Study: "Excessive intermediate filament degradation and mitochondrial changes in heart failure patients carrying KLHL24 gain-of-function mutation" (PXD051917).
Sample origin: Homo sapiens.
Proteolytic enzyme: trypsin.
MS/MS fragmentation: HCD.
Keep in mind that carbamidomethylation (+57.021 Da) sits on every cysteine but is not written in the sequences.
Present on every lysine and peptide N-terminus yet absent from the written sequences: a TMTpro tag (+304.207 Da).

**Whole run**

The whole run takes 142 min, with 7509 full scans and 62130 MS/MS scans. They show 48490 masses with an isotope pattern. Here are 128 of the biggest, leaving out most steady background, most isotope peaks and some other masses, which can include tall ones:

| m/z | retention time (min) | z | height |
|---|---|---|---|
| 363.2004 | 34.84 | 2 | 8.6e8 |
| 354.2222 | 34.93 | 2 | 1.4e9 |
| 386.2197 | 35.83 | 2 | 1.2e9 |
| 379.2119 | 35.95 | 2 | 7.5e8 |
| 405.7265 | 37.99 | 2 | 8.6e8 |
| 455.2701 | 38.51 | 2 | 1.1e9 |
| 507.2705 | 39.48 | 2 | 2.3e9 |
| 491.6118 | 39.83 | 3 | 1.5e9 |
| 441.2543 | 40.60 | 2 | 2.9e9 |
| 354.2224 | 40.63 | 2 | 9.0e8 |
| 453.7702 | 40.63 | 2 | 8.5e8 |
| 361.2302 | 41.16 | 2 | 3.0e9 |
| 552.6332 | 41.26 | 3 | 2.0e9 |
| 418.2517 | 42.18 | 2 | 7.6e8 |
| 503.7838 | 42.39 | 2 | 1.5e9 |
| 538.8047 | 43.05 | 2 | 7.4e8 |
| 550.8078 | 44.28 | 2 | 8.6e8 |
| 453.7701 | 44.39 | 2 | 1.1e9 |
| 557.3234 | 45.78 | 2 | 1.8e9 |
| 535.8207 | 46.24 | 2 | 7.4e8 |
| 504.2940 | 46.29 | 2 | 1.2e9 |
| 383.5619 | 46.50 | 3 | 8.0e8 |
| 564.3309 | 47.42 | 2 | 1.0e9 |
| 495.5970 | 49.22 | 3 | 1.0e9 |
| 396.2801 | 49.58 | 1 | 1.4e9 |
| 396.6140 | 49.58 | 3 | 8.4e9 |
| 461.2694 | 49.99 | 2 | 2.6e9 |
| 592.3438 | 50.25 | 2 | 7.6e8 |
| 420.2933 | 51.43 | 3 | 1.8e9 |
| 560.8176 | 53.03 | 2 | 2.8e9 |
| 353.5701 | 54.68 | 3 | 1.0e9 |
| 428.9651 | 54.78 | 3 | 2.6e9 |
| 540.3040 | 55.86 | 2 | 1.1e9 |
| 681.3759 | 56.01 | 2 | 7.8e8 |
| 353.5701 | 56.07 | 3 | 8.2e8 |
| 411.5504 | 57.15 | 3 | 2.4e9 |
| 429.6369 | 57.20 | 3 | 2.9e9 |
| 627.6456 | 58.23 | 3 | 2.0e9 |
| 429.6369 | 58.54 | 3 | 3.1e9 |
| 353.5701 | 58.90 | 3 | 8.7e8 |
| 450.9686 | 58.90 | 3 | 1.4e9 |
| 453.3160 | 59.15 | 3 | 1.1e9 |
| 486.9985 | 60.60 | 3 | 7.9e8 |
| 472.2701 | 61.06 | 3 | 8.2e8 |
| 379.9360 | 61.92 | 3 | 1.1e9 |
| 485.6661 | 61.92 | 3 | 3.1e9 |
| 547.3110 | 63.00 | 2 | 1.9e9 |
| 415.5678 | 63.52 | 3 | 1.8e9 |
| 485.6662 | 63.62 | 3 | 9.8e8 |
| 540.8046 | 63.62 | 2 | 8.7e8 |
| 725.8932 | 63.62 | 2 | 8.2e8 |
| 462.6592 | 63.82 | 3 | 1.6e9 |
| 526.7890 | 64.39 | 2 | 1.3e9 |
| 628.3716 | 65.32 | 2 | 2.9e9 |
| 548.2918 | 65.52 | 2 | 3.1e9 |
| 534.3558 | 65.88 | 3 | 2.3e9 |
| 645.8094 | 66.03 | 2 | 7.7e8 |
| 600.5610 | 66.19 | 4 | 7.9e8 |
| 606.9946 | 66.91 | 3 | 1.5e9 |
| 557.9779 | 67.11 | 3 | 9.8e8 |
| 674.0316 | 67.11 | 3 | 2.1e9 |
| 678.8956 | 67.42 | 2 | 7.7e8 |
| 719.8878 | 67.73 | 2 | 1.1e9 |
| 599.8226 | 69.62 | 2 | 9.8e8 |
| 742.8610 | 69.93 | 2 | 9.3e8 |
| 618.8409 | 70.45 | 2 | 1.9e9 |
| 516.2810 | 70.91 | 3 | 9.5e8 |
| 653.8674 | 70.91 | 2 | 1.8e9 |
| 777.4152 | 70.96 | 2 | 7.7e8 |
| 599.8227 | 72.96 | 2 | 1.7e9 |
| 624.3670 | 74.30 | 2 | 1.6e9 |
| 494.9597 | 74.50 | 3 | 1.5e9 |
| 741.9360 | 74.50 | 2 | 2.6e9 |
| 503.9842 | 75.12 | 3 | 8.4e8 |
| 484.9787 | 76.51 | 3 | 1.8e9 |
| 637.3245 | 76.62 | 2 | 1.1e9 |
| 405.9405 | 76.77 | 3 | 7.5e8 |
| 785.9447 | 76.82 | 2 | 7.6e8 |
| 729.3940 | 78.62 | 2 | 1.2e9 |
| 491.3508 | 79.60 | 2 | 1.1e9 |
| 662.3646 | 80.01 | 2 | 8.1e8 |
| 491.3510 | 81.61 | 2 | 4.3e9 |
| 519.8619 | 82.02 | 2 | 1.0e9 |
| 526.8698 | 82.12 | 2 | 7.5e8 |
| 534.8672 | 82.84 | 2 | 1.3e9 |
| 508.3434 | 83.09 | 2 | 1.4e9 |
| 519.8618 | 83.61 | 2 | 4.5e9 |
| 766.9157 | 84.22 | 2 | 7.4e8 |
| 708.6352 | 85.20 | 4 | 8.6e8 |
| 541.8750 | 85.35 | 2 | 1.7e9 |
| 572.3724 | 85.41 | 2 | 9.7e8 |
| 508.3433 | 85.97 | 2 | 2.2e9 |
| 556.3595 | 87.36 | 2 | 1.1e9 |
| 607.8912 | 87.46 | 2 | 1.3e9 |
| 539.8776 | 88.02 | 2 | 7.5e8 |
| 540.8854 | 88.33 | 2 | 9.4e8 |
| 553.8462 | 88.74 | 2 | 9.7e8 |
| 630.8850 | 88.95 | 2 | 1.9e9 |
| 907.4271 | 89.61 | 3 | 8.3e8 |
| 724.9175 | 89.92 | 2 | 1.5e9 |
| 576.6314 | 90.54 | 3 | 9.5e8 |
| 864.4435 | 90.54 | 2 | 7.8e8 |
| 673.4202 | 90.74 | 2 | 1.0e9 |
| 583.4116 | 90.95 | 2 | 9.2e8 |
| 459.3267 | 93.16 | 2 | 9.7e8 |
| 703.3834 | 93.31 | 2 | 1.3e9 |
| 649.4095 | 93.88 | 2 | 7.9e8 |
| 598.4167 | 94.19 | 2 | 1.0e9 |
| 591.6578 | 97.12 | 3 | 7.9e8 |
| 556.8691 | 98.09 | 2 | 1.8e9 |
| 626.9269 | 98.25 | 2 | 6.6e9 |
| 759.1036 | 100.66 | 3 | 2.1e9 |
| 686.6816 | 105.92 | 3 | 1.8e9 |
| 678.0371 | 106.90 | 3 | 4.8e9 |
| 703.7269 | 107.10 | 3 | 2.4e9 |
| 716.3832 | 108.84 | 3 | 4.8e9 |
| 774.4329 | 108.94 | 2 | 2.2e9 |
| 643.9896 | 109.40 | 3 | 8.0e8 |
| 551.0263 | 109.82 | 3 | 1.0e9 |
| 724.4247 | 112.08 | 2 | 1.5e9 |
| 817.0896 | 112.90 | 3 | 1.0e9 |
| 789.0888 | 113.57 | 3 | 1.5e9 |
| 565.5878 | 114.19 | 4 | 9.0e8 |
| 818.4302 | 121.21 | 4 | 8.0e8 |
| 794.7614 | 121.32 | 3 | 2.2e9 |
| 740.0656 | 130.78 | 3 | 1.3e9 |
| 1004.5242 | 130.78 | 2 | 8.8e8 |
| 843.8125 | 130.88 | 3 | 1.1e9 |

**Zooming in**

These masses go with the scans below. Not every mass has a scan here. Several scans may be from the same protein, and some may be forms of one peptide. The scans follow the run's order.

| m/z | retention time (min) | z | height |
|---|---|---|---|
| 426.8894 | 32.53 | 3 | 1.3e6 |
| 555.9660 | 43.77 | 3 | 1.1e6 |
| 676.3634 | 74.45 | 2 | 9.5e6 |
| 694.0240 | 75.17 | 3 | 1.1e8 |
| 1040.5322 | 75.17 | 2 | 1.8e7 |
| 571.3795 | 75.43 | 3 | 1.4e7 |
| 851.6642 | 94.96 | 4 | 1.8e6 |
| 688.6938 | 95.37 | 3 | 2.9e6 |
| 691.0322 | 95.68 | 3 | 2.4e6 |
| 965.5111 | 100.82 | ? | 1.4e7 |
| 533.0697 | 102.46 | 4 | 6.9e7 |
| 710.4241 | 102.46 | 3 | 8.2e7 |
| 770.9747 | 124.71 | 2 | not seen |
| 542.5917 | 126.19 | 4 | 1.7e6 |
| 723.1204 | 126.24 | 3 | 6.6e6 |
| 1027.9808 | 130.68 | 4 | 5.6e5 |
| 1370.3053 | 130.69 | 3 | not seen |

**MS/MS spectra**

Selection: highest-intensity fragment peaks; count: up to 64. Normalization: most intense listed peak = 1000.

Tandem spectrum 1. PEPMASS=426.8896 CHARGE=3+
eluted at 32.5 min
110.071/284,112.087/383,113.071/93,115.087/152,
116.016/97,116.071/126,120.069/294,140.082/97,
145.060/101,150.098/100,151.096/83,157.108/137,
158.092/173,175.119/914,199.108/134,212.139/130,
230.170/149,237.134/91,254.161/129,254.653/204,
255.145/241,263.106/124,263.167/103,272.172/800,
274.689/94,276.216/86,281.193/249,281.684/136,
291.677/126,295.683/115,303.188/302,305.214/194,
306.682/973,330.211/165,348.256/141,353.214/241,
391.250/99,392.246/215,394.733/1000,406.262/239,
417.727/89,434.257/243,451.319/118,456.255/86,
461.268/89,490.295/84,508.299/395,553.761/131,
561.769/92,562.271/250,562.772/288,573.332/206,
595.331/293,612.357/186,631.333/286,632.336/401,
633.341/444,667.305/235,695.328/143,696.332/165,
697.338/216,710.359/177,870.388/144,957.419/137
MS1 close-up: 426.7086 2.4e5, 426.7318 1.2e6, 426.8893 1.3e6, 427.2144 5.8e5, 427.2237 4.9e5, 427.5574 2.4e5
What each peak is:
- 175.12: y1 +R
- 272.17: y2 +P
- 263.17: y4^2 +PR
- 612.36: y5 +S
- 306.68: y5^2
- 392.25: b1 +S
- 667.31: b3 +CD
- 157.11: y1-18
- 158.09: y1-17
- 254.16: y2-18
- 255.15: y2-17
- 508.30: y4-17
- 254.65: y4-17^2
- 595.33: y5-17
- 710.36: y6-17
- 870.39: y7-17
- 112.09: immonium R-17
- 305.21: tag ion
Candidates:
  SCDSPRPR (almost certain, 99%)
Protein: Semaphorin-5B (SEMA5B, Q9P283)

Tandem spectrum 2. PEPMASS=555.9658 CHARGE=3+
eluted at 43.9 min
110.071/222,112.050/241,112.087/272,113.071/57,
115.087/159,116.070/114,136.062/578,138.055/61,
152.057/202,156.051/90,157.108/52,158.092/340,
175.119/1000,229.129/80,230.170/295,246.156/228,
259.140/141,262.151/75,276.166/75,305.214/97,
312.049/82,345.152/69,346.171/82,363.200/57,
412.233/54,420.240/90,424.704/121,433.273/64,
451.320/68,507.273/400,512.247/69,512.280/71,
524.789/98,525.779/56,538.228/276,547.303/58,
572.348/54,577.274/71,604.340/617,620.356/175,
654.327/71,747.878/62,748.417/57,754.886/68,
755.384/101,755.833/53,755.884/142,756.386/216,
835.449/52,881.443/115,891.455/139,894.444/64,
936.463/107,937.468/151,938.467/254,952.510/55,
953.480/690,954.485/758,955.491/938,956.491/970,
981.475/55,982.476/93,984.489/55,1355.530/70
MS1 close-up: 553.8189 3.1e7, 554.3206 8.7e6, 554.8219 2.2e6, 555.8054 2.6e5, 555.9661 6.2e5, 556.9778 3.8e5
What each peak is:
- 175.12: y1 +R
- 246.16: y2 +A
- 891.46: y8
- 433.27: b1 +Q
- 525.78: b7^2
- 654.33: b9^2 +QE
- 157.11: y1-18
- 158.09: y1-17
- 229.13: y2-17
- 572.35: b2-17
- 112.09: immonium R-17
- 305.21: tag ion
Candidates:
  QRADSSTQELAR (almost certain, 99%)
Protein: Synaptopodin 2-like protein (SYNPO2L, Q9H987)

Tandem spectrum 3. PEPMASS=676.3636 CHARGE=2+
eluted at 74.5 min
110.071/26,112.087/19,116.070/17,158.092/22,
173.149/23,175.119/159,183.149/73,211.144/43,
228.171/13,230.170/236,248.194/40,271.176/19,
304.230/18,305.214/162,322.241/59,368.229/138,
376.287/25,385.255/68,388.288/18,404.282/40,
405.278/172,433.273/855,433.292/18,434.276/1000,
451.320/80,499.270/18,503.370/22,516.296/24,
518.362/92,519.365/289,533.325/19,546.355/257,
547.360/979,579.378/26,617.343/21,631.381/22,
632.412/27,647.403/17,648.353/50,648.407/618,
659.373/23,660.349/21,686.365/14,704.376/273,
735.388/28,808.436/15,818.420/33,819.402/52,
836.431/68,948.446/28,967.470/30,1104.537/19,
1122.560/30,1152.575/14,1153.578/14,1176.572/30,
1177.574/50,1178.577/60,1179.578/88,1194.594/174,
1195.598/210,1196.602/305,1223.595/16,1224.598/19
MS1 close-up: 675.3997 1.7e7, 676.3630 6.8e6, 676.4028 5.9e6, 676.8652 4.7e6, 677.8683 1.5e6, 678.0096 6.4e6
What each peak is:
- 175.12: y1 +R
- 385.26: y3 +PI
- 516.30: y4 +M
- 617.34: y5 +T
- 704.38: y6 +S
- 819.40: y7 +D
- 948.45: y8 +E
- 404.28: b1 +V
- 533.33: b2 +E
- 648.35: b3 +D
- 735.39: b4 +S
- 836.43: b5 +T
- 967.47: b6 +M
- 158.09: y1-17
- 271.18: y2-17
- 368.23: y3-17
- 499.27: y4-17
- 686.37: y6-18
- 818.42: b5-18
- 376.29: a1
- 808.44: a5
- 112.09: immonium R-17
- 305.21: tag ion
Candidates:
  VEDSTMPIR (almost certain, 99%)
Protein: Heterochromatin protein 1-binding protein 3 (HP1BP3, Q5SSJ5)

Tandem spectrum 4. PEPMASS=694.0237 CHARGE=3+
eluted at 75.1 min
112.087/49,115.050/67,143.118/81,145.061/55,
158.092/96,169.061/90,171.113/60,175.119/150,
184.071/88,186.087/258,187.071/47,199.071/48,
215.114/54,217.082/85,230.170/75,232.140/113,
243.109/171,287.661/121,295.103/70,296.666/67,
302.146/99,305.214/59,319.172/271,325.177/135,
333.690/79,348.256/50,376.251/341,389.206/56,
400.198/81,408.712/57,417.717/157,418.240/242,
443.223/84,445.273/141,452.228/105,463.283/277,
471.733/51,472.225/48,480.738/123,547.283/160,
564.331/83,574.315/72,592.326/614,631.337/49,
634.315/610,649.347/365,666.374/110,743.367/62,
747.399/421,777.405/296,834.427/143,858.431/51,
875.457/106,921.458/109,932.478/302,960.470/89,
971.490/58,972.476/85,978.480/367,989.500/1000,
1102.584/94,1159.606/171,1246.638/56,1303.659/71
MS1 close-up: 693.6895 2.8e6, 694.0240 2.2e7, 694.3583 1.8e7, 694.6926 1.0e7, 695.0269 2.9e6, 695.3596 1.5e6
What each peak is:
- 175.12: y1 +R
- 232.14: y2 +G
- 319.17: y3 +S
- 418.24: y4 +V
- 547.28: y5 +E
- 634.32: y6 +S
- 747.40: y7 +L
- 875.46: y8 +Q
- 932.48: y9 +G
- 989.50: y10 +G
- 1102.58: y11 +L
- 1159.61: y12 +G
- 1246.64: y13 +S
- 1303.66: y14 +G
- 376.25: b1 +A
- 463.28: b2 +S
- 592.33: b3 +E
- 649.35: b4 +G
- 777.41: b5 +Q
- 834.43: b6 +G
- 921.46: b7 +S
- 978.48: b8 +G
- 158.09: y1-17
- 215.11: y2-17
- 302.15: y3-17
- 858.43: y8-17
- 971.49: y10-18
- 972.48: y10-17
- 445.27: b2-18
- 574.32: b3-18
- 631.34: b4-18
- 960.47: b8-18
- 348.26: a1
- 564.33: a3
- 115.05: int(GG)
- 143.12: int(GL-28)
- 145.06: int(GS)
- 169.06: int(EG-18)
- 171.11: int(GL)
- 186.09: int(GQ)
- 187.07: int(EG)
- 199.07: int(SE-18)
- 217.08: int(SE)
- 243.11: int(GQG)
- 112.09: immonium R-17
- 305.21: tag ion
Candidates:
  ASEGQGSGLGGQLSEVSGR (almost certain, 99%)
Protein: Synaptopodin 2-like protein (SYNPO2L, Q9H987)

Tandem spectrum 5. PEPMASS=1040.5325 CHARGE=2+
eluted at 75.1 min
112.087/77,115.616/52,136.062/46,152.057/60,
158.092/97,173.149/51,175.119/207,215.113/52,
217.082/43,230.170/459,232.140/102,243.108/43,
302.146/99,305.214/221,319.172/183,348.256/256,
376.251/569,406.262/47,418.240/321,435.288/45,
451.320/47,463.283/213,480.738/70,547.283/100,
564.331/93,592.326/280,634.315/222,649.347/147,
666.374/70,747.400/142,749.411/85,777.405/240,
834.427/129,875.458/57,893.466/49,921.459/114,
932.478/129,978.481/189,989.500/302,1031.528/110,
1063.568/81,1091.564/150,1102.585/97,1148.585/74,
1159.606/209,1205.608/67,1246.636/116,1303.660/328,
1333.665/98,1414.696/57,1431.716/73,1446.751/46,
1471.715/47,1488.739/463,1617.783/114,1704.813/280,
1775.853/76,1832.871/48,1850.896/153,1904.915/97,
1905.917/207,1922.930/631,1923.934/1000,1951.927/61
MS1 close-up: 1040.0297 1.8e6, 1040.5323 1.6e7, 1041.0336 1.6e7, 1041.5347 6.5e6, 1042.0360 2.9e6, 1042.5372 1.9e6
The same neutral mass as scan 4, in a different charge state and at about the same time. Recurring here: that scan's y7, y8, y9, y10, y11, y12, y13 and y14.
What each peak is:
- 175.12: y1 +R
- 232.14: y2 +G
- 319.17: y3 +S
- 418.24: y4 +V
- 547.28: y5 +E
- 634.32: y6 +S
- 747.40: y7 +L
- 875.46: y8 +Q
- 932.48: y9 +G
- 989.50: y10 +G
- 1102.59: y11 +L
- 1159.61: y12 +G
- 1246.64: y13 +S
- 1303.66: y14 +G
- 1431.72: y15 +Q
- 1488.74: y16 +G
- 1617.78: y17 +E
- 1704.81: y18 +S
- 376.25: b1 +A
- 463.28: b2 +S
- 592.33: b3 +E
- 649.35: b4 +G
- 777.41: b5 +Q
- 834.43: b6 +G
- 921.46: b7 +S
- 978.48: b8 +G
- 1091.56: b9 +L
- 1148.59: b10 +G
- 1205.61: b11 +G
- 1333.67: b12 +Q
- 1446.75: b13 +L
- 158.09: y1-17
- 215.11: y2-17
- 302.15: y3-17
- 1414.70: y15-17
- 1471.72: y16-17
- 348.26: a1
- 435.29: a2
- 564.33: a3
- 749.41: a5
- 893.47: a7
- 1063.57: a9
- 1031.53: prec-18^2
- 217.08: int(SE)
- 243.11: int(GQG)
- 112.09: immonium R-17
- 305.21: tag ion
Candidates:
  ASEGQGSGLGGQLSEVSGR (almost certain, 99%)
Protein: Synaptopodin 2-like protein (SYNPO2L, Q9H987)

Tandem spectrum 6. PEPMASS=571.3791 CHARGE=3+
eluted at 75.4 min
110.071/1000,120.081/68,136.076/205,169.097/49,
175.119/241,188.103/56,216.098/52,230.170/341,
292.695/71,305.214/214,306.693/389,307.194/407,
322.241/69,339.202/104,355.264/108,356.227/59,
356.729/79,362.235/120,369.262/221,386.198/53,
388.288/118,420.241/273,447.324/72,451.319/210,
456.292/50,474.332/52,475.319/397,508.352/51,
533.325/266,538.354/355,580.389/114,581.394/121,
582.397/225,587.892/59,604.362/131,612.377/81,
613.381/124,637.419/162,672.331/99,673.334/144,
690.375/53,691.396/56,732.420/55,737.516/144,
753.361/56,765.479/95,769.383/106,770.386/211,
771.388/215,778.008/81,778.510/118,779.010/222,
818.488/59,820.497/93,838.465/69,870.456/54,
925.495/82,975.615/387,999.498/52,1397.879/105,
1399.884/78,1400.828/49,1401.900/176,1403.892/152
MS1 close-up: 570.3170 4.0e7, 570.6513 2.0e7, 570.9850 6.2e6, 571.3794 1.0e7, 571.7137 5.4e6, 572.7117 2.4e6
What each peak is:
- 451.32: y1 +K
- 538.35: y2 +S
- 637.42: y3 +V
- 765.48: y4 +Q
- 975.62: y6 +PL
- 737.52: b1 +K
- 369.26: b1^2
- 474.33: b3^2 +PL
- 587.89: b5^2 +QV
- 305.21: tag ion
Candidates:
  KPLQVSK (almost certain, 99%)
Protein: Synaptopodin 2-like protein (SYNPO2L, Q9H987)

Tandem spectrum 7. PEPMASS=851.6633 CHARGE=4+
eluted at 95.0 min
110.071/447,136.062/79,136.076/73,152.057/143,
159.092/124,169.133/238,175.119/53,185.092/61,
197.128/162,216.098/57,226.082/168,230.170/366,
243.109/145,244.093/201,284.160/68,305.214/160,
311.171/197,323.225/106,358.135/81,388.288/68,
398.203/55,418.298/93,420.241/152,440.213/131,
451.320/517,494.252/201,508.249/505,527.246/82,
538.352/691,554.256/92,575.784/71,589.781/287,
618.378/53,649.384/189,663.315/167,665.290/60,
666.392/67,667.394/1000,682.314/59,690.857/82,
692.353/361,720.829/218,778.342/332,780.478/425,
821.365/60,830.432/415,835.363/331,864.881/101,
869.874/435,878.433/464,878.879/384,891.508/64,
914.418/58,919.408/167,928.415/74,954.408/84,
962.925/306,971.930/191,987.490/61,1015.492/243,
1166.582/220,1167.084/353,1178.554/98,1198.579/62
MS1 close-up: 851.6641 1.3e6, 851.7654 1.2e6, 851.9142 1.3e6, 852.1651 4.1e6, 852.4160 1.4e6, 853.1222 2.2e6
What each peak is:
- 451.32: y1 +K
- 538.35: y2 +S
- 667.39: y3 +E
- 780.48: y4 +I
- 420.24: b1 +D
- 692.35: b4 +SGQ
- 878.43: b5 +W
- 1015.49: b6 +H
- 508.25: b6^2
- 1178.55: b7 +Y
- 589.78: b7^2
- 663.32: b8^2 +F
- 720.83: b9^2 +D
- 778.34: b10^2 +D
- 835.36: b11^2 +N
- 878.88: b12^2 +S
- 928.42: b13^2 +V
- 971.93: b14^2 +S
- 649.38: y3-18
- 891.51: y5-17
- 869.87: b12-18^2
- 919.41: b13-18^2
- 962.93: b14-18^2
- 987.49: a6
- 169.13: int(PV-28)
- 185.09: int(SP)
- 197.13: int(PV)
- 216.10: int(NE-28)
- 226.08: int(NE-18)
- 243.11: int(NQ)
- 244.09: int(NE)
- 284.16: int(VSP)
- 311.17: int(PVN)
- 358.14: int(NEN)
- 398.20: int(SPVN)
- 440.21: int(PVNE)
- 554.26: int(PVNEN)
- 682.31: int(PVNENQ)
- 110.07: immonium H
- 136.08: immonium Y
- 159.09: immonium W
- 305.21: tag ion
Candidates:
  DSGQWHYFDDNSVSPVNENQIESK (almost certain, 99%)
Protein: Ubiquitin carboxyl-terminal hydrolase 11 (USP11, P51784)

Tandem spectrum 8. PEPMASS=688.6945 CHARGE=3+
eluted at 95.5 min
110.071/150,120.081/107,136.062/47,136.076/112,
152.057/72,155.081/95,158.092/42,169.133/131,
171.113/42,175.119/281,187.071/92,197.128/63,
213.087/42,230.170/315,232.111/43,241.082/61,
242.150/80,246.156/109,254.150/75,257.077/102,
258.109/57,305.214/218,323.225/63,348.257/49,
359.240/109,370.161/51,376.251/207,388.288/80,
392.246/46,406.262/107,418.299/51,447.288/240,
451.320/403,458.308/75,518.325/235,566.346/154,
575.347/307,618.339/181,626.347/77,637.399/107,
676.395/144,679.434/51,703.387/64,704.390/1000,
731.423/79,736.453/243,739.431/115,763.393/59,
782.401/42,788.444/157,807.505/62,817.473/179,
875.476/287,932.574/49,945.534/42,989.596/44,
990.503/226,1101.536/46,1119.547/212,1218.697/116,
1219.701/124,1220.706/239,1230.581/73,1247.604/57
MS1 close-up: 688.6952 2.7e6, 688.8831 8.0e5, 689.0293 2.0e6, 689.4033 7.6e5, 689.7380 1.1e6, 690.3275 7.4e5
What each peak is:
- 175.12: y1 +R
- 246.16: y2 +A
- 359.24: y3 +L
- 458.31: y4 +V
- 618.34: y5 +C
- 731.42: y6 +L
- 788.44: y7 +G
- 875.48: y8 +S
- 990.50: y9 +D
- 1119.55: y10 +E
- 1247.60: y11 +Q
- 376.25: b1 +A
- 447.29: b2 +A
- 518.33: b3 +A
- 575.35: b4 +G
- 704.39: b5 +E
- 817.47: b6 +L
- 945.53: b7 +Q
- 158.09: y1-17
- 1101.54: y10-18
- 1230.58: y11-17
- 348.26: a1
- 676.40: a5
- 171.11: int(GL)
- 187.07: int(GE)
- 242.15: int(LQ)
- 258.11: int(QE)
- 305.21: tag ion
Candidates:
  AAAGELQEDSGLCVLAR (almost certain, 99%)
Protein: EF-hand domain-containing protein D2 (EFHD2, Q96C19)

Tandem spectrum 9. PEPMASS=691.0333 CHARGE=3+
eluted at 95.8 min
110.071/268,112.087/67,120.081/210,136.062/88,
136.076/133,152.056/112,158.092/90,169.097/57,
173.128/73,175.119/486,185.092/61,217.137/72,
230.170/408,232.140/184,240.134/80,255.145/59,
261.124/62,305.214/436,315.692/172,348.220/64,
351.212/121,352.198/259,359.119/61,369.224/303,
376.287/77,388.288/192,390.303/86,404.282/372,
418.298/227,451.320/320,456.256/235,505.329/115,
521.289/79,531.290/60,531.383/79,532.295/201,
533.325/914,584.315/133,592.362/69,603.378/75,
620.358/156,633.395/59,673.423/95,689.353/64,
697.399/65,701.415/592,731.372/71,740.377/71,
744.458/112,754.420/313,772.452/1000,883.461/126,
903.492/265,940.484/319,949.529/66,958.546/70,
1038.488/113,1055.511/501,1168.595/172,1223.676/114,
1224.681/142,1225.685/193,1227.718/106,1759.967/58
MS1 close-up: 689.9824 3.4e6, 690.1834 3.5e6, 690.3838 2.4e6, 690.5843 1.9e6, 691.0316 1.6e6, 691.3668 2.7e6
What each peak is:
- 175.12: y1 +R
- 369.22: y3 +PP
- 456.26: y4 +S
- 584.32: y5 +Q
- 697.40: y6 +L
- 754.42: y7 +G
- 883.46: y8 +E
- 940.48: y9 +G
- 1055.51: y10 +N[Deamidated]
- 1168.60: y11 +L
- 404.28: b1 +V
- 533.33: b2 +E
- 701.42: b4 +PA
- 772.45: b5 +A
- 903.49: b6 +M
- 158.09: y1-17
- 255.15: y2-17
- 351.21: y3-18
- 352.20: y3-17
- 1038.49: y10-17
- 376.29: a1
- 505.33: a2
- 673.42: a4
- 744.46: a5
- 169.10: int(PA)
- 185.09: int(SP)
- 240.13: int(PAA)
- 359.12: int(N[Deamidated]GEG)
- 112.09: immonium R-17
- 305.21: tag ion
Candidates:
  VEPAAMLN[Deamidated]GEGLQSPPR (almost certain, 99%)
Protein: Synaptopodin 2-like protein (SYNPO2L, Q9H987)

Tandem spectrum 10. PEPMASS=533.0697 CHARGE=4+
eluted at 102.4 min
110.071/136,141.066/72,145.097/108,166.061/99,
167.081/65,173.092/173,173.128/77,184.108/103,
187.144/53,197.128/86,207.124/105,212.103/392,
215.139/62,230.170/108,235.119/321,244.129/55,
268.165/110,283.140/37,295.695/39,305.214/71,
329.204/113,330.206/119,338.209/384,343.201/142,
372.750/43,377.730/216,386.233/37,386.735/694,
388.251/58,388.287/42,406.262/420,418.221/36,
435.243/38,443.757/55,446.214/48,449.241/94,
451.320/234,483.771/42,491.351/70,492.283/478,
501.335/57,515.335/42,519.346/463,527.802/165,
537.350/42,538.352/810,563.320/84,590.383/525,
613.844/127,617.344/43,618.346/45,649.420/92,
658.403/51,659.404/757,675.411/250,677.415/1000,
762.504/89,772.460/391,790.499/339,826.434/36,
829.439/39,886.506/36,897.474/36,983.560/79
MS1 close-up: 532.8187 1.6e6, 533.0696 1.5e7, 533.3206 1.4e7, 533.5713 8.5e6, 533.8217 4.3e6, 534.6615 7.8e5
What each peak is:
- 451.32: y1 +K
- 538.35: y2 +S
- 675.41: y3 +H
- 338.21: y3^2
- 772.46: y4 +P
- 386.74: y4^2
- 886.51: y5 +N
- 443.76: y5^2
- 983.56: y6 +P
- 492.28: y6^2
- 527.80: y7^2 +A
- 563.32: y8^2 +A
- 613.84: y9^2 +T
- 406.26: b1 +T
- 519.35: b2 +I
- 590.38: b3 +A
- 677.42: b4 +S
- 790.50: b5 +L
- 329.20: y3-18^2
- 377.73: y4-18^2
- 435.24: y5-17^2
- 483.77: y6-17^2
- 501.34: b2-18
- 659.40: b4-18
- 491.35: a2
- 649.42: a4
- 762.50: a5
- 145.10: int(TA-28)
- 173.09: int(TA)
- 184.11: int(PN-28)
- 187.14: int(LT-28)
- 197.13: int(LT-18)
- 207.12: int(PH-28)
- 212.10: int(PN)
- 215.14: int(LT)
- 235.12: int(PH)
- 244.13: int(TAA)
- 283.14: int(APN)
- 446.21: int(PNPH)
- 110.07: immonium H
- 305.21: tag ion
Candidates:
  TIASLLTAAPNPHSK (almost certain, 99%)
Protein: Synaptopodin 2-like protein (SYNPO2L, Q9H987)

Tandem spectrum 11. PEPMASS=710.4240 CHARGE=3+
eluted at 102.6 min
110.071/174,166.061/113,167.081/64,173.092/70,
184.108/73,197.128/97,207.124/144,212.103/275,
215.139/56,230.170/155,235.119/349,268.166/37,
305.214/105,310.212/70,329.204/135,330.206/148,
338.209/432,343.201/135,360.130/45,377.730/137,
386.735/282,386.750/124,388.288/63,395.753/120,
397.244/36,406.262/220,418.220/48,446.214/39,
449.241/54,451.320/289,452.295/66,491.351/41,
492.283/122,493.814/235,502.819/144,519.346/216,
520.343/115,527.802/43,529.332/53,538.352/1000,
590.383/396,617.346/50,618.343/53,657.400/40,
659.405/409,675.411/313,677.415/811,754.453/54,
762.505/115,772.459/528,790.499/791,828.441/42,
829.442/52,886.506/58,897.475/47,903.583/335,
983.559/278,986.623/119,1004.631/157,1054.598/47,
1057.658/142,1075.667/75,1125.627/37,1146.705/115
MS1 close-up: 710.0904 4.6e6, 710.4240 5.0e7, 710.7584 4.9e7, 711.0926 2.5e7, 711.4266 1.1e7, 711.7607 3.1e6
The same neutral mass as scan 10, at another charge and at about the same time. Shared peaks include scan 10's y3, y3^2, y4, y4^2, y5, y6, y6^2 and y7^2.
What each peak is:
- 451.32: y1 +K
- 538.35: y2 +S
- 675.41: y3 +H
- 338.21: y3^2
- 772.46: y4 +P
- 386.74: y4^2
- 886.51: y5 +N
- 983.56: y6 +P
- 492.28: y6^2
- 1054.60: y7 +A
- 527.80: y7^2
- 1125.63: y8 +A
- 406.26: b1 +T
- 519.35: b2 +I
- 590.38: b3 +A
- 677.42: b4 +S
- 790.50: b5 +L
- 903.58: b6 +L
- 1004.63: b7 +T
- 1075.67: b8 +A
- 1146.71: b9 +A
- 520.34: y2-18
- 657.40: y3-18
- 329.20: y3-18^2
- 754.45: y4-18
- 377.73: y4-18^2
- 659.41: b4-18
- 986.62: b7-18
- 1057.66: b8-18
- 491.35: a2
- 762.51: a5
- 173.09: int(TA)
- 184.11: int(PN-28)
- 197.13: int(LT-18)
- 207.12: int(PH-28)
- 212.10: int(PN)
- 215.14: int(LT)
- 235.12: int(PH)
- 446.21: int(PNPH)
- 110.07: immonium H
- 305.21: tag ion
Candidates:
  TIASLLTAAPNPHSK (almost certain, 99%)
Protein: Synaptopodin 2-like protein (SYNPO2L, Q9H987)

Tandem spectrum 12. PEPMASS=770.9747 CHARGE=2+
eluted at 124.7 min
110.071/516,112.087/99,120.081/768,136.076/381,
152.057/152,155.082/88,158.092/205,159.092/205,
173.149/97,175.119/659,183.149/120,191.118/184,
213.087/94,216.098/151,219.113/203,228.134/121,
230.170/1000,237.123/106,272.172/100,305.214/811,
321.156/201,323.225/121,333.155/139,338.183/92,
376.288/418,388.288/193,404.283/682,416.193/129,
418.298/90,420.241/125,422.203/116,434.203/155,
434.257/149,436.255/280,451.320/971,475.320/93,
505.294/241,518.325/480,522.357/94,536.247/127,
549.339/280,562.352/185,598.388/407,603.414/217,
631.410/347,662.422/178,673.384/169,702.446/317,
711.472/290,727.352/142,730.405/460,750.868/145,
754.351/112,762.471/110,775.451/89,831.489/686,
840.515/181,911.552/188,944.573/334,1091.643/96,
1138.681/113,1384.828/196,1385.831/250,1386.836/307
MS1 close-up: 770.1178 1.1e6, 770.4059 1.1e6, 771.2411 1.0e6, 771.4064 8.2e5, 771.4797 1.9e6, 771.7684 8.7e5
What each peak is:
- 451.32: y1 +K
- 436.26: b1 +M
- 549.34: b2 +I
- 662.42: b3 +I
- 562.35: y2-18
- 762.47: prec-17^2
- 159.09: immonium W
- 305.21: tag ion
Candidates:
  MIIWLEK (highly likely, 85%)
Protein: Transmembrane protein 245 (TMEM245, Q9H330)
Another precursor seems to contribute: VNLAELFK [z=2] - b2 518.33, y2 598.39, b3 631.41, b4 702.45, y3 711.47, b5 831.49, y4 840.52, y5 911.55, b6 944.57, b7 1091.64, y7 1138.68

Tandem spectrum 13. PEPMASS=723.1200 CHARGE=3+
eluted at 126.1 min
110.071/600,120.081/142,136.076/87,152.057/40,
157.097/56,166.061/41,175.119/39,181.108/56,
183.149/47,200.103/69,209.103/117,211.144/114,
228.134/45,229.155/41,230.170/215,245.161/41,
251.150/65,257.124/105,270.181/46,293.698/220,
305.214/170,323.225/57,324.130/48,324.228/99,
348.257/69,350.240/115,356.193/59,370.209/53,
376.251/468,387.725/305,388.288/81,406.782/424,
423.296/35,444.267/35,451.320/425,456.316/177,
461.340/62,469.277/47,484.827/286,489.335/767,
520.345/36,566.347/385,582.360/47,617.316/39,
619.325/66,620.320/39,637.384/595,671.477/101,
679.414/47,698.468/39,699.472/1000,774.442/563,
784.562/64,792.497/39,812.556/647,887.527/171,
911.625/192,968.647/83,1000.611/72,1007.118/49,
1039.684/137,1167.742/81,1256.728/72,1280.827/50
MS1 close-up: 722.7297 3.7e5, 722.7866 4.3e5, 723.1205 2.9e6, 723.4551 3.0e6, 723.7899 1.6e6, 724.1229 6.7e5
What each peak is:
- 451.32: y1 +K
- 566.35: y2 +D
- 637.38: y3 +A
- 774.44: y4 +H
- 387.73: y4^2
- 887.53: y5 +I
- 444.27: y5^2
- 1000.61: y6 +L
- 1256.73: y9 +GAQ
- 376.25: b1 +A
- 489.34: b2 +L
- 699.47: b4 +PL
- 812.56: b5 +I
- 911.63: b6 +V
- 968.65: b7 +G
- 1039.68: b8 +A
- 1167.74: b9 +Q
- 1280.83: b10 +L
- 792.50: b13-18^2
- 348.26: a1
- 461.34: a2
- 671.48: a4
- 784.56: a5
- 157.10: int(VG)
- 181.11: int(HA-28)
- 183.15: int(LP-28)
- 200.10: int(AQ)
- 209.10: int(HA)
- 211.14: int(LP)
- 228.13: int(VGA)
- 251.15: int(IH)
- 257.12: int(GAQ)
- 270.18: int(IVG)
- 324.13: int(HAD)
- 324.23: int(LPL)
- 356.19: int(VGAQ)
- 370.21: int(GAQL)
- 423.30: int(PLIV)
- 110.07: immonium H
- 305.21: tag ion
Candidates:
  ALPLIVGAQLIHADK (almost certain, 99%)
Protein: Heterochromatin protein 1-binding protein 3 (HP1BP3, Q5SSJ5)

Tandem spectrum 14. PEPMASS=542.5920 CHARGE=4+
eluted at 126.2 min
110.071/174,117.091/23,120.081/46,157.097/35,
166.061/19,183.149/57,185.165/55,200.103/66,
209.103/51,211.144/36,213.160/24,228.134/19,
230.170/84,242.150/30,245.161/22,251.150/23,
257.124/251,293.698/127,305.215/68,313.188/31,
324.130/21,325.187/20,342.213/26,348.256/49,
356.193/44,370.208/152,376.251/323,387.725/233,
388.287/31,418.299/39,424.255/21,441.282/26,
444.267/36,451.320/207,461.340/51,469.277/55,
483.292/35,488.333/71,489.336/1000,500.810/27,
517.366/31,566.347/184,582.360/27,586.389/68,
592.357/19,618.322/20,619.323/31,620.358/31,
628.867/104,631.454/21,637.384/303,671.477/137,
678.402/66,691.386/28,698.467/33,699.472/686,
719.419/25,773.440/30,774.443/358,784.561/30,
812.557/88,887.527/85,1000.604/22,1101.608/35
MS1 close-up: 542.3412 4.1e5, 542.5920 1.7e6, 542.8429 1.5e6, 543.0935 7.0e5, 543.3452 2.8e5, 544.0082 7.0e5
The same neutral mass as scan 13, in a different charge state and at about the same time. The peaks in common include scan 13's y1, y2, y3, y4, y4^2, y5, y5^2 and y6.
What each peak is:
- 451.32: y1 +K
- 566.35: y2 +D
- 637.38: y3 +A
- 774.44: y4 +H
- 387.73: y4^2
- 887.53: y5 +I
- 444.27: y5^2
- 1000.60: y6 +L
- 500.81: y6^2
- 628.87: y9^2 +GAQ
- 678.40: y10^2 +V
- 376.25: b1 +A
- 489.34: b2 +L
- 586.39: b3 +P
- 699.47: b4 +L
- 812.56: b5 +I
- 620.36: y3-17
- 348.26: a1
- 461.34: a2
- 671.48: a4
- 784.56: a5
- 157.10: int(VG)
- 183.15: int(LP-28)
- 185.17: int(IV-28)
- 200.10: int(AQ)
- 209.10: int(HA)
- 211.14: int(LP)
- 213.16: int(IV)
- 228.13: int(VGA)
- 242.15: int(QL)
- 251.15: int(IH)
- 257.12: int(GAQ)
- 313.19: int(AQL)
- 324.13: int(HAD)
- 356.19: int(VGAQ)
- 370.21: int(GAQL)
- 110.07: immonium H
- 305.22: tag ion
Candidates:
  ALPLIVGAQLIHADK (almost certain, 99%)
Protein: Heterochromatin protein 1-binding protein 3 (HP1BP3, Q5SSJ5)

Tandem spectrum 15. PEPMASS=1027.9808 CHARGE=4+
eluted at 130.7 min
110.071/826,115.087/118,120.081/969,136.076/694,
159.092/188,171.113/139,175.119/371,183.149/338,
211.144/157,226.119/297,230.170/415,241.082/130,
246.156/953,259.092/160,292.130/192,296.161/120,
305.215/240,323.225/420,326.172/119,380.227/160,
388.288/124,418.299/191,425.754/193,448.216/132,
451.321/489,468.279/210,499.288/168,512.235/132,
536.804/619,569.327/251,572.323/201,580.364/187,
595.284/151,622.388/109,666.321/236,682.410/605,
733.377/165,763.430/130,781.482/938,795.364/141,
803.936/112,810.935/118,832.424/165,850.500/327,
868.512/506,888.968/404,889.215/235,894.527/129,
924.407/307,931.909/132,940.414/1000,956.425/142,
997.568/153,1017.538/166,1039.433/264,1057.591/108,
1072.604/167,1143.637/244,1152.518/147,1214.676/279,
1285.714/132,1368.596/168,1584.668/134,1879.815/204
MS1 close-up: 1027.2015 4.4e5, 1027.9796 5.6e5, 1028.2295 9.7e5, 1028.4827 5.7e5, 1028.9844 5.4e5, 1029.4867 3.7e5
What each peak is:
- 175.12: y1 +R
- 246.16: y2 +A
- 448.22: y4 +SD
- 595.28: y5 +F
- 666.32: y6 +A
- 795.36: y7 +E
- 924.41: y8 +E
- 1039.43: y9 +D
- 1152.52: y10 +L
- 1368.60: y12 +SE
- 1584.67: y14 +SE
- 1879.82: y17 +PPT
- 940.41: y17^2
- 468.28: b1 +Y
- 569.33: b2 +T
- 682.41: b3 +L
- 781.48: b4 +V
- 868.51: b5 +S
- 1072.60: b7 +FG
- 1143.64: b8 +A
- 1214.68: b9 +A
- 1285.71: b10 +A
- 931.91: y17-17^2
- 850.50: b5-18
- 997.57: b6-18
- 241.08: int(EE-18)
- 259.09: int(EE)
- 292.13: int(SFG)
- 296.16: int(PPT)
- 512.24: int(PPTSE)
- 120.08: immonium F
- 136.08: immonium Y
- 305.22: tag ion
Candidates:
  YTLVSFGAAAGTGAEEEDGVPPTSESELDEEAFSDAR (almost certain, 99%)
Protein: Synaptopodin 2-like protein (SYNPO2L, Q9H987)

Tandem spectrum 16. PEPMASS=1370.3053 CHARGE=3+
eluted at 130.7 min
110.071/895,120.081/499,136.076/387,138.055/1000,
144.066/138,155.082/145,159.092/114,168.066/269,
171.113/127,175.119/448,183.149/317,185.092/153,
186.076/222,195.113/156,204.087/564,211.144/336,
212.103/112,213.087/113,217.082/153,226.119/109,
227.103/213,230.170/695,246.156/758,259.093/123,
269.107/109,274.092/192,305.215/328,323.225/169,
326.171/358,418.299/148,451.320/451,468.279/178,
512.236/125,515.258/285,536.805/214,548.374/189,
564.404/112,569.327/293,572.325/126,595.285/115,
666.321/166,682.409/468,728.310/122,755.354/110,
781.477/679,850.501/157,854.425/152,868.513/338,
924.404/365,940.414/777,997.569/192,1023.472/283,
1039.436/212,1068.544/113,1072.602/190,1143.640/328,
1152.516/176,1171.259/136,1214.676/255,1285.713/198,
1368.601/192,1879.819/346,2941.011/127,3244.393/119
Same neutral mass as scan 15, at another charge and at about the same time. Recurring here: scan 15's y5, y6, y8, y9, y10, y12, y17 and y17^2.
What each peak is:
- 175.12: y1 +R
- 246.16: y2 +A
- 595.29: y5 +FSD
- 666.32: y6 +A
- 924.40: y8 +EE
- 1039.44: y9 +D
- 1152.52: y10 +L
- 1368.60: y12 +SE
- 1879.82: y17
- 940.41: y17^2
- 468.28: b1 +Y
- 569.33: b2 +T
- 682.41: b3 +L
- 781.48: b4 +V
- 868.51: b5 +S
- 1072.60: b7 +FG
- 1143.64: b8 +A
- 1214.68: b9 +A
- 1285.71: b10 +A
- 850.50: b5-18
- 997.57: b6-18
- 195.11: int(PP)
- 217.08: int(SE)
- 259.09: int(EE)
- 512.24: int(PPTSE)
- 120.08: immonium F
- 136.08: immonium Y
- 305.22: tag ion
Candidates:
  YTLVSFGAAAGTGAEEEDGVPPTSESELDEEAFSDAR (almost certain, 99%)
Protein: Synaptopodin 2-like protein (SYNPO2L, Q9H987)

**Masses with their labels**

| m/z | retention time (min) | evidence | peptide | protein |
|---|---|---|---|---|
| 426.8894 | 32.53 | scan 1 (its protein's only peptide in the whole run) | SCDSPRPR | SEMA5B (rests on one peptide) |
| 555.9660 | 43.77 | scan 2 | QRADSSTQELAR | SYNPO2L |
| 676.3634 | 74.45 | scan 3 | VEDSTMPIR | HP1BP3 |
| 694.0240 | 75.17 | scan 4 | ASEGQGSGLGGQLSEVSGR | SYNPO2L |
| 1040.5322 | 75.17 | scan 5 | ASEGQGSGLGGQLSEVSGR | SYNPO2L |
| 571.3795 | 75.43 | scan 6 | KPLQVSK | SYNPO2L |
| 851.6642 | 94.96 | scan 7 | DSGQWHYFDDNSVSPVNENQIESK | USP11 |
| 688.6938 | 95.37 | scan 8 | AAAGELQEDSGLCVLAR | EFHD2 |
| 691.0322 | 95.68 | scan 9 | VEPAAMLN[Deamidated]GEGLQSPPR | SYNPO2L |
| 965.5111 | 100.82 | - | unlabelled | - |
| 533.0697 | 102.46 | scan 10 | TIASLLTAAPNPHSK | SYNPO2L |
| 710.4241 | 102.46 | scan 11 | TIASLLTAAPNPHSK | SYNPO2L |
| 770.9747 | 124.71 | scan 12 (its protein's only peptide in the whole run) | MIIWLEK | TMEM245 (rests on one peptide) |
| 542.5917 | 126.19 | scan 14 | ALPLIVGAQLIHADK | HP1BP3 |
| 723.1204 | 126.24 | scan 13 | ALPLIVGAQLIHADK | HP1BP3 |
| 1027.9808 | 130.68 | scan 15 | YTLVSFGAAAGTGAEEEDGVPPTSESELDEEAFSDAR | SYNPO2L |
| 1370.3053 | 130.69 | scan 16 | YTLVSFGAAAGTGAEEEDGVPPTSESELDEEAFSDAR | SYNPO2L |

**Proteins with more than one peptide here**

- Scans 2, 4, 5, 6, 9, 10, 11, 15 and 16: 6 peptides of Synaptopodin 2-like protein (SYNPO2L, Q9H987). These scans cover residues 29-35, 279-293, 308-344, 368-386 and 396-424 of its 977 residues.
- Scans 3, 13 and 14: 2 peptides of Heterochromatin protein 1-binding protein 3 (HP1BP3, Q5SSJ5). These scans cover residues 15-29 and 34-42 of its 553 residues.